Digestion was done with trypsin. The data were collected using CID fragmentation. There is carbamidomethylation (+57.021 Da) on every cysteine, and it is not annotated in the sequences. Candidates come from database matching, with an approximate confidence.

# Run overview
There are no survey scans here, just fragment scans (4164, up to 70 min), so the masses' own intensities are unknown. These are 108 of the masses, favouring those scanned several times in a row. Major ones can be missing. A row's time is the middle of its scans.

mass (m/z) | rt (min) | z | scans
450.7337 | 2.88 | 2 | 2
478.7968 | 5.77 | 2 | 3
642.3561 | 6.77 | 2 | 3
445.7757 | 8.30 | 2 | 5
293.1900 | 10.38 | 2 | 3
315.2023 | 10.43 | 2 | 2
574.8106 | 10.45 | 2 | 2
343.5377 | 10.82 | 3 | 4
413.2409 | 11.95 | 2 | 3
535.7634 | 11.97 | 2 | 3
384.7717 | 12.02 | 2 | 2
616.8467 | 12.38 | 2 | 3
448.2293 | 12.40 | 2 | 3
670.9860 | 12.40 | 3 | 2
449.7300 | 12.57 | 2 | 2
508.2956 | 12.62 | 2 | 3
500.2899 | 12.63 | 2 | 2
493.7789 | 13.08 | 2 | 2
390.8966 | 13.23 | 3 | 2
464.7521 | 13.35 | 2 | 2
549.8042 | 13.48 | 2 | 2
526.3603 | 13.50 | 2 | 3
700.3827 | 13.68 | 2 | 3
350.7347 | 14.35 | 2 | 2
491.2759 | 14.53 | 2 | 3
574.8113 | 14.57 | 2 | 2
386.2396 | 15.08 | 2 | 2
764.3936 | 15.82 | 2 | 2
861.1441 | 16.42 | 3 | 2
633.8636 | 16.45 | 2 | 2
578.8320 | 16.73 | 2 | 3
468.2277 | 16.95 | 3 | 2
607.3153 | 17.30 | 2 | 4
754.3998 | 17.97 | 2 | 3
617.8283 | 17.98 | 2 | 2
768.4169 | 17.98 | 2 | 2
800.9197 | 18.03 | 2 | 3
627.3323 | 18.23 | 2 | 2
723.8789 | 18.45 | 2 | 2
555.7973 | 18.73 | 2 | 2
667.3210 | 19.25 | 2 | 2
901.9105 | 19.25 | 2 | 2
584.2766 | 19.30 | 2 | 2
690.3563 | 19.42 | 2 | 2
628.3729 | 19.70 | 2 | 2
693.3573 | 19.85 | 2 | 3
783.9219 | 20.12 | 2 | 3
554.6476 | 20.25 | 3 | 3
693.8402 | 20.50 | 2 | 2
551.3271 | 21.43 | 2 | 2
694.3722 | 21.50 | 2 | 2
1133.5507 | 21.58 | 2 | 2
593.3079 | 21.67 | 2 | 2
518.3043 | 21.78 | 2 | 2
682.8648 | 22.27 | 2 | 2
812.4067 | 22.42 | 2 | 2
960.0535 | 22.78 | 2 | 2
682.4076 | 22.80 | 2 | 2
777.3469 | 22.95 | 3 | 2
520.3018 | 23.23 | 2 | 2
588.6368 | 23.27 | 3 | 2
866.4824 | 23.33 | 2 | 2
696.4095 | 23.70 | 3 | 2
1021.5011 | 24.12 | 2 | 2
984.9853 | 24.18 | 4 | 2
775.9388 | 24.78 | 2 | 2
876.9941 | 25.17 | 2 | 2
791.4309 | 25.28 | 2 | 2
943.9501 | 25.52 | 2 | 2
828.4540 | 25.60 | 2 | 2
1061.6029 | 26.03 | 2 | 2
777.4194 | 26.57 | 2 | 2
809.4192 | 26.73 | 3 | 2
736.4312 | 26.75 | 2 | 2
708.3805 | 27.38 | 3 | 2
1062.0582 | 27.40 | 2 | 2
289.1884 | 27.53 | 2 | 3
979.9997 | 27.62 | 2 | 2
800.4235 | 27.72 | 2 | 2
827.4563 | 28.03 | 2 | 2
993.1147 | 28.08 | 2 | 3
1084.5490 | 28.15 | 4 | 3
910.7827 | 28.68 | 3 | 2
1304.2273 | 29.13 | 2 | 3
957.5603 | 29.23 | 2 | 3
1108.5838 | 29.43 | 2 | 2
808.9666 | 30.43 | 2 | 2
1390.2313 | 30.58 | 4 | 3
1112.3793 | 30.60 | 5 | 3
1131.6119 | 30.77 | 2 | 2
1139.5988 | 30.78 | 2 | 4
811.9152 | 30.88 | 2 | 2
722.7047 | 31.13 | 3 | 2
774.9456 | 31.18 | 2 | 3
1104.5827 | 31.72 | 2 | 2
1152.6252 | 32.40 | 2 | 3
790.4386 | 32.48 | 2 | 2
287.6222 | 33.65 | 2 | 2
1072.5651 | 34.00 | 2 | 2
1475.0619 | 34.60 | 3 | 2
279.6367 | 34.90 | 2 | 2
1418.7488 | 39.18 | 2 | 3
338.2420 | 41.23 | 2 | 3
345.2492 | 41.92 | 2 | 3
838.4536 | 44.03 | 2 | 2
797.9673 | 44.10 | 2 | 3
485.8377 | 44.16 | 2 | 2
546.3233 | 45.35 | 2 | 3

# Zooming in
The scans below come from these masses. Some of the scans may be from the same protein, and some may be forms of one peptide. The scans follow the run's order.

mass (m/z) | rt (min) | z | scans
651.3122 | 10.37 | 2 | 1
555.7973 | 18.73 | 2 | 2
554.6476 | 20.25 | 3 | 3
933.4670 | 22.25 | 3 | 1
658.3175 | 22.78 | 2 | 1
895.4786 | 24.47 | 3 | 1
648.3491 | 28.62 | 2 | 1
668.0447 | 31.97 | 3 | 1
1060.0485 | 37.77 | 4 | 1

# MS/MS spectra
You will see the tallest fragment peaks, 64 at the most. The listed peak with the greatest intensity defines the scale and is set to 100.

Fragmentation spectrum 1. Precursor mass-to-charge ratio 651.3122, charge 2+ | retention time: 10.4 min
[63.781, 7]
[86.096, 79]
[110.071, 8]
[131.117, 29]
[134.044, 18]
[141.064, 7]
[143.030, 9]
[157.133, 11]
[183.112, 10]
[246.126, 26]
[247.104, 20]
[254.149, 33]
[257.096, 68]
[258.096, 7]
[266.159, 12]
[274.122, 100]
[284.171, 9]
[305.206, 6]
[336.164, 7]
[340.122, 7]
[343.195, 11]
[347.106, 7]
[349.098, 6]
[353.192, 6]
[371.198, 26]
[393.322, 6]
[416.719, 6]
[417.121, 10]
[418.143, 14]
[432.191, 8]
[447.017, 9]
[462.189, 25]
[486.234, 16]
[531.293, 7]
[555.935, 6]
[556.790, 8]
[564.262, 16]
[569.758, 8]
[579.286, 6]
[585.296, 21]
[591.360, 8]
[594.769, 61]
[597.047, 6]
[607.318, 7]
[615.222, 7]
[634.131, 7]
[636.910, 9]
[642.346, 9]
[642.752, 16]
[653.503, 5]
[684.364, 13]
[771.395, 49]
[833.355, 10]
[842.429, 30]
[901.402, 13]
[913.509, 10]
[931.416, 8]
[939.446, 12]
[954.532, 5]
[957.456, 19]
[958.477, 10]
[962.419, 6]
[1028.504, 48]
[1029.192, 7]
Candidates:
#1 APKM[Oxidation]ESGVDSHK (fairly high, 90%)
Peak annotations: 371.20 is y3, 585.30 is y5, 266.16 is y2-H2O, 284.17 is y2, 110.07 is Imm-H, 931.42 is b9, 353.19 is y3-H2O

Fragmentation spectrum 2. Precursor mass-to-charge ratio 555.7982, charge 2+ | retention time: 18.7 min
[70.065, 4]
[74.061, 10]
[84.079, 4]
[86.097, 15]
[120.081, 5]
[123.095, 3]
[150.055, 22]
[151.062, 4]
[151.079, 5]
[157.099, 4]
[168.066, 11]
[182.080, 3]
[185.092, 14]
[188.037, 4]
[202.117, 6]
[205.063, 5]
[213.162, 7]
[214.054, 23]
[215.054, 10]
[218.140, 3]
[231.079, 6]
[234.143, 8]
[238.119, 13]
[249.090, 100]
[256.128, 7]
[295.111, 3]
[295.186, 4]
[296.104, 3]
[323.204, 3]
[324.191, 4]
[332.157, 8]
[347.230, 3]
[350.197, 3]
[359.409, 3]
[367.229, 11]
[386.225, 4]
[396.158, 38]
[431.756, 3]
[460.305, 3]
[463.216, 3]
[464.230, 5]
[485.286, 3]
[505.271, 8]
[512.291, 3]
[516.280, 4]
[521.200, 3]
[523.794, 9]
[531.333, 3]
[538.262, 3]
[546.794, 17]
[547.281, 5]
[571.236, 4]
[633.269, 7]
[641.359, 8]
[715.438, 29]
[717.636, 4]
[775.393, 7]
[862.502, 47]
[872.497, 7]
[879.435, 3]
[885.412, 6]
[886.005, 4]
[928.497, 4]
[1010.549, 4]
Candidates:
#1 TM[Oxidation]FPSAIISK (high, 99%)
Peak annotations: 249.09 is b2, 862.50 is y8, 396.16 is b3, 715.44 is y7, 546.79 is prec-H2O 2+, 86.10 is Imm-L/I, 185.09 is b2-CH4SO, 238.12 is internal PSA-H2O, 74.06 is a1, 523.79 is prec-CH4SO 2+, 234.14 is y2, 505.27 is y9 2+, 332.16 is b3-CH4SO, 256.13 is internal PSA, 633.27 is b6-H2O, 231.08 is b2-H2O, 120.08 is Imm-F, 547.28 is prec-NH3 2+, 70.07 is Imm-P, 431.76 is y8 2+, 295.11 is internal M[Oxidation]F, 347.23 is y3, 460.31 is y4

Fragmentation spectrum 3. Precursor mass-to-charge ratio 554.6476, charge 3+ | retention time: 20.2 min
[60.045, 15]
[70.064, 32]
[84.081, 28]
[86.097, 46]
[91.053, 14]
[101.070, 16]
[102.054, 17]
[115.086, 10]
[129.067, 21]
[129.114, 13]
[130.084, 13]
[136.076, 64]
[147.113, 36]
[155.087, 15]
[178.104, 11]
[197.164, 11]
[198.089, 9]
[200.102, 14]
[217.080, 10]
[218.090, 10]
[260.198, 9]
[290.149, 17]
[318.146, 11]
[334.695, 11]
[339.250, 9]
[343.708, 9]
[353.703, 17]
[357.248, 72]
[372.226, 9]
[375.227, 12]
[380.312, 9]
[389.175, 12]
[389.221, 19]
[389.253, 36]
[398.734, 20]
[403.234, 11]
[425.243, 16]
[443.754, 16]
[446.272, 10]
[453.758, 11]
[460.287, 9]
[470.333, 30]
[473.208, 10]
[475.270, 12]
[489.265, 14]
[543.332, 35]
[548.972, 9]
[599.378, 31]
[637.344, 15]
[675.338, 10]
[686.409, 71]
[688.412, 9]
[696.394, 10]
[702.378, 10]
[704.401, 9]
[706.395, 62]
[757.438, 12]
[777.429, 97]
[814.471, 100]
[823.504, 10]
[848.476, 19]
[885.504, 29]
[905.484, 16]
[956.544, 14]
Candidates:
#1 KFLPGYAAGASELPLK (high, 99%)
Peak annotations: 814.47 is y8, 777.43 is b7, 357.25 is y3, 686.41 is y6, 136.08 is Imm-Y, 706.40 is b6, 86.10 is Imm-L/I, 389.25 is b3, 147.11 is y1, 543.33 is b5, 70.06 is Imm-P, 599.38 is y5, 470.33 is y4, 885.50 is y9, 84.08 is Imm-K-NH3, 129.07 is internal AG, 398.73 is y8-H2O 2+, 389.22 is b7 2+, 848.48 is b8, 102.05 is Imm-E, 353.70 is b6 2+, 905.48 is b9, 101.07 is internal AG-CO, 637.34 is y13 2+, 60.05 is Imm-S, 200.10 is internal AAG, 956.54 is y10, 130.08 is y1-NH3, 757.44 is y7, 318.15 is internal PGY, 217.08 is internal SE, 260.20 is y2, 372.23 is b3-NH3, 548.97 is prec-NH3 3+, 343.71 is y6 2+

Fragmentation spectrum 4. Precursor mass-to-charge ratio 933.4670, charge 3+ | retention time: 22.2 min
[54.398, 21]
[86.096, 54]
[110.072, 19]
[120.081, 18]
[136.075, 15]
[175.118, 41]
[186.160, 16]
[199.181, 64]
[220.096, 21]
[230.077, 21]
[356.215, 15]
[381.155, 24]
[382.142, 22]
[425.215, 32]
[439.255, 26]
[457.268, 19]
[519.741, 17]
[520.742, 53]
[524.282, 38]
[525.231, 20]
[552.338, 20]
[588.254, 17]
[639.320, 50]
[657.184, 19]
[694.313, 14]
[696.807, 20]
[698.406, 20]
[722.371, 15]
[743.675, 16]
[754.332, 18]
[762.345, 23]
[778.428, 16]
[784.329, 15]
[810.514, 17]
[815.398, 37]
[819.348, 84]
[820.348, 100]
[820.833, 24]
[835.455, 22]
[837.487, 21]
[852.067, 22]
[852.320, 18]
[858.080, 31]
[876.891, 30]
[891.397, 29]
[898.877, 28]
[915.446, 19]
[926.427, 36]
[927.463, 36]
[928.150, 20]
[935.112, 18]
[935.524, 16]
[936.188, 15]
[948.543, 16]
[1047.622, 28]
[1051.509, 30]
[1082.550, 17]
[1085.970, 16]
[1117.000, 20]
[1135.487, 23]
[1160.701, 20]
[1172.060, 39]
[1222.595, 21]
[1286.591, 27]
Candidates:
#1 IIETLQHIVLNNQQDFHDDVSYR as its M+1 isotope (low, 60%)
#2 IIETLQHIVLNN[Deamidated]QQDFHDDVSYR (very low, 10%)
#3 IIETLQHIVLN[Deamidated]NQQDFHDDVSYR (very low, 10%)
#4 IIETLQHIVLNNQQ[Deamidated]DFHDDVSYR (very low, 5%)
Peak annotations (first sequence): 819.35 is y13 2+, 199.18 is a2, 86.10 is Imm-L/I, 639.32 is y5, 175.12 is y1, 524.28 is y4, 927.46 is prec-NH3 3+, 425.22 is y3, 891.40 is y7, 1047.62 is b9, 439.26 is b4-H2O, 1135.49 is y9-H2O, 835.46 is b7, 696.81 is y11-NH3 2+, 698.41 is b6, 552.34 is b5-H2O, 1160.70 is b10, 110.07 is Imm-H, 457.27 is b4, 754.33 is y6, 120.08 is Imm-F, 519.74 is y8 2+, 948.54 is b8, 356.22 is b3, 136.08 is Imm-Y

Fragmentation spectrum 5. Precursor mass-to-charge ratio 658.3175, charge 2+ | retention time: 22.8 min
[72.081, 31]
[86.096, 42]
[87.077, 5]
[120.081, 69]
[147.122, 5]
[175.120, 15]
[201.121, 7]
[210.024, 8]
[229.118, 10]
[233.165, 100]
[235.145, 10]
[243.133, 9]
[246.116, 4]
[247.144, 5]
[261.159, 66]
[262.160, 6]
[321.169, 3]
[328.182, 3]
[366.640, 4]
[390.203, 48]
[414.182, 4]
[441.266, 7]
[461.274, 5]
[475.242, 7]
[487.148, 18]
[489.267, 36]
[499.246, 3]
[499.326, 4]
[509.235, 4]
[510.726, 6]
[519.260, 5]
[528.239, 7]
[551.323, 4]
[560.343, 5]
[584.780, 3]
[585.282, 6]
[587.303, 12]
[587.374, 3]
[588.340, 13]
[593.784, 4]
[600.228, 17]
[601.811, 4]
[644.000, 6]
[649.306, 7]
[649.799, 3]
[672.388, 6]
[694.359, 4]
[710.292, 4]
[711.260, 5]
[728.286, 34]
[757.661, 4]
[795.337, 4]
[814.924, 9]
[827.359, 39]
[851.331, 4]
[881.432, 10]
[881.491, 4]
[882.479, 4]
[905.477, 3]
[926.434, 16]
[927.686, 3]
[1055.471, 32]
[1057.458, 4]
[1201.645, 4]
Candidates: none found

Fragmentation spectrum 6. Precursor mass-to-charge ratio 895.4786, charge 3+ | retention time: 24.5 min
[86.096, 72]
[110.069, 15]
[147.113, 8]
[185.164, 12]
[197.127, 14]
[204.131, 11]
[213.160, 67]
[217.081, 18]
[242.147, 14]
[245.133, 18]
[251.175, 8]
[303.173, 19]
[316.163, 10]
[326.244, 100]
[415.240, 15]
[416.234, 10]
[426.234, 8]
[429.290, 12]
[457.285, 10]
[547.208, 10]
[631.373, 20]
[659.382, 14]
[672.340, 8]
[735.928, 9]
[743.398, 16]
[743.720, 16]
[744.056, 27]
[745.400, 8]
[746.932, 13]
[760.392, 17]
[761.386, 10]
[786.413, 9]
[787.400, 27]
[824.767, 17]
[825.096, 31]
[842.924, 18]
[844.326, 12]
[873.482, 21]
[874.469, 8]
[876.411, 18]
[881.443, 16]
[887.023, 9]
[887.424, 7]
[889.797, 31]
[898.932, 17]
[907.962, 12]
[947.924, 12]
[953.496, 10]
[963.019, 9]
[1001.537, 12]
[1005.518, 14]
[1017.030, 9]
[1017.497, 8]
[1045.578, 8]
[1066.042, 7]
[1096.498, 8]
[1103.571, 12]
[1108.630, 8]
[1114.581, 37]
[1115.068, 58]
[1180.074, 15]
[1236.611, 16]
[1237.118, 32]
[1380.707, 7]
Candidates:
#1 IVLMPVHTDADIDKIQLEIQAGSR + a sodium ion in place of a proton (+21.982 Da) (site open) (low, 40%)
Peak annotations: 326.24 is b3, 86.10 is Imm-L/I, 213.16 is b2, 1114.58 is y20 2+, 1237.12 is y22 2+ isotope, 889.80 is prec-NH3 3+, 873.48 is y8, 760.39 is y7, 1236.61 is y22 2+, 110.07 is Imm-H, 1180.07 is y21 2+, 1001.54 is y9, 185.16 is a2, 429.29 is a4, 457.29 is b4, 963.02 is b17 2+, 735.93 is y13 2+, 1066.04 is y19 2+

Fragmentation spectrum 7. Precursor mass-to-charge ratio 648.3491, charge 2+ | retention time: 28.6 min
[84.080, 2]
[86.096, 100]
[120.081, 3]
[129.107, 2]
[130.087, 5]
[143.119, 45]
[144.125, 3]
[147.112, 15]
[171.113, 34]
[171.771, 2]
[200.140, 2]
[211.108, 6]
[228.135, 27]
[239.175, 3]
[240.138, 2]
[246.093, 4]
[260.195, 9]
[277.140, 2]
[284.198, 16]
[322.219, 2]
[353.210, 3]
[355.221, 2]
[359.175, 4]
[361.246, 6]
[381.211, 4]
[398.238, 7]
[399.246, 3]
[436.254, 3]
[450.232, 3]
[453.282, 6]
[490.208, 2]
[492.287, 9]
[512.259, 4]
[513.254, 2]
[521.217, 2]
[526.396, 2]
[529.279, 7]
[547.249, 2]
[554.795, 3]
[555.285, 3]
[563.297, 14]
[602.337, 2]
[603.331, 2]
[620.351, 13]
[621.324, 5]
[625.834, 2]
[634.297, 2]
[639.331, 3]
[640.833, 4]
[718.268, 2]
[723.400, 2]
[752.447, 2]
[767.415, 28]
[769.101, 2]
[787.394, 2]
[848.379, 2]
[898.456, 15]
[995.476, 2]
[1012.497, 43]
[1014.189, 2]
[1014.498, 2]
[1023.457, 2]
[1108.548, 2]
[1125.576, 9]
Candidates:
#1 GILNMFQMTIK (high, 99%)
Peak annotations: 86.10 is Imm-L/I, 143.12 is a2, 1012.50 is y8, 171.11 is b2, 767.42 is y6, 228.14 is internal LN, 284.20 is b3, 147.11 is y1, 898.46 is y7, 563.30 is y9 2+, 620.35 is y5, 1125.58 is y9, 492.29 is y4, 260.20 is y2, 529.28 is b5, 398.24 is b4, 361.25 is y3, 130.09 is y1-NH3, 359.18 is internal LNM, 512.26 is b5-NH3, 246.09 is internal NM, 381.21 is b4-NH3, 120.08 is Imm-F, 602.34 is y5-H2O, 1108.55 is y9-NH3, 200.14 is internal LN-CO, 84.08 is Imm-K-NH3, 995.48 is y8-NH3, 521.22 is internal NMFQ, 787.39 is b7-NH3

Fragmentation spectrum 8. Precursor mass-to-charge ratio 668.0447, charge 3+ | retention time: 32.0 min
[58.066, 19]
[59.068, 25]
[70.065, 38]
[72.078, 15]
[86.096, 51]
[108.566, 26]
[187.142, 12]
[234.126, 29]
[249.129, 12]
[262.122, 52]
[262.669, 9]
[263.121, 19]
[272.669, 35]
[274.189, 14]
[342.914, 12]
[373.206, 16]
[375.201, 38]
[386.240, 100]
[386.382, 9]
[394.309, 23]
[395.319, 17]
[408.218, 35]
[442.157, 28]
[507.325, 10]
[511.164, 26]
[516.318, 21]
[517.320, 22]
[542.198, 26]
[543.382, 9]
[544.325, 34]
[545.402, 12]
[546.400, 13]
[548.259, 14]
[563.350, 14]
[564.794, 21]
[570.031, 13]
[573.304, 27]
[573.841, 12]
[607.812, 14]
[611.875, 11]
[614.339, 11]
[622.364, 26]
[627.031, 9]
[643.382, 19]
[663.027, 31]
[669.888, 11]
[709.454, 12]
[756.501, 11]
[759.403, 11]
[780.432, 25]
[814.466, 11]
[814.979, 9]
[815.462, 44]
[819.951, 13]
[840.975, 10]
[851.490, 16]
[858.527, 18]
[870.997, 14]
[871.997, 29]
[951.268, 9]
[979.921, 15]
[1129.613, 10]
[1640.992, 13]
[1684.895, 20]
Candidates: unknown

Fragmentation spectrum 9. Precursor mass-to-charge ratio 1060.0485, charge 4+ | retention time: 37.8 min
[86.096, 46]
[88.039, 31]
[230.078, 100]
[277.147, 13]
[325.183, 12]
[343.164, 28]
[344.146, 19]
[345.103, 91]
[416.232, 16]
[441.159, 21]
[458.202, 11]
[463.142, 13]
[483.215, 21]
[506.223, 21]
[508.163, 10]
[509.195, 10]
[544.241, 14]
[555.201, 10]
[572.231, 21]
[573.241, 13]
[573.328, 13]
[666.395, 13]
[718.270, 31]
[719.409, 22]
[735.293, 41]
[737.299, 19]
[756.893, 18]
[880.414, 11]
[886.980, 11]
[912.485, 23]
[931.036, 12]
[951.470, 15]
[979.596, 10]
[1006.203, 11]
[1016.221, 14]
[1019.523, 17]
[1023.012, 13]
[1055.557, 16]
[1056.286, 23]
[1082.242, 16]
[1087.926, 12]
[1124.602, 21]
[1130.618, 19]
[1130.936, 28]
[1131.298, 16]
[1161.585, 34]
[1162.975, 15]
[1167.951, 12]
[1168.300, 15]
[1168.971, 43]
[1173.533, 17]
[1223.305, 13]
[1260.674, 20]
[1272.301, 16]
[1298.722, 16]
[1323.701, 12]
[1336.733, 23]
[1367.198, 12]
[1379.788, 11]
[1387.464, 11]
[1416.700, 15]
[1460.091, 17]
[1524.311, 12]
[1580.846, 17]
Candidates:
#1 NDDLNYIQTLLTVSLTLHLLQADEHTLPIAADLMTSSR as its M+1 isotope (low, 40%)
#2 NDDLNYIQ[Deamidated]TLLTVSLTLHLLQADEHTLPIAADLMTSSR (very low, 25%)
#3 NDDLNYIQTLLTVSLTLHLLQ[Deamidated]ADEHTLPIAADLMTSSR (very low, 5%)
Peak annotations (first sequence): 230.08 is b2, 345.10 is b3, 86.10 is Imm-L/I, 735.29 is b6, 1161.59 is y11, 718.27 is b6-NH3, 88.04 is Imm-D, 441.16 is b4-NH3, 506.22 is internal DLNY, 572.23 is b5, 344.15 is internal DDL, 756.89 is y14 2+, 1019.52 is b18-NH3 2+, 1173.53 is b10-NH3, 1055.56 is prec-NH3 4+, 951.47 is y9, 1016.22 is y28 3+, 1167.95 is y32 3+, 1367.20 is y25 2+, 1323.70 is y24 2+, 880.41 is y8, 555.20 is b5-NH3

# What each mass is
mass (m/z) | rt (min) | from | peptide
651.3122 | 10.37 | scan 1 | APKM[Oxidation]ESGVDSHK
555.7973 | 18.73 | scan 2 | TM[Oxidation]FPSAIISK
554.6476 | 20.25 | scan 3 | KFLPGYAAGASELPLK
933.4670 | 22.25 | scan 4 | IIETLQHIVLNNQQDFHDDVSYR as its M+1 isotope (modification uncertain)
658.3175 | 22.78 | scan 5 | unknown
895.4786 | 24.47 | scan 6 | IVLMPVHTDADIDKIQLEIQAGSR, carrying a sodium ion in place of a proton (+21.982 Da) at an undetermined site (only a guess)
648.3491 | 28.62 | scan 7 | GILNMFQMTIK
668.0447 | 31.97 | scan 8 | unknown
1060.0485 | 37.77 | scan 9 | NDDLNYIQTLLTVSLTLHLLQADEHTLPIAADLMTSSR as its M+1 isotope (only a guess)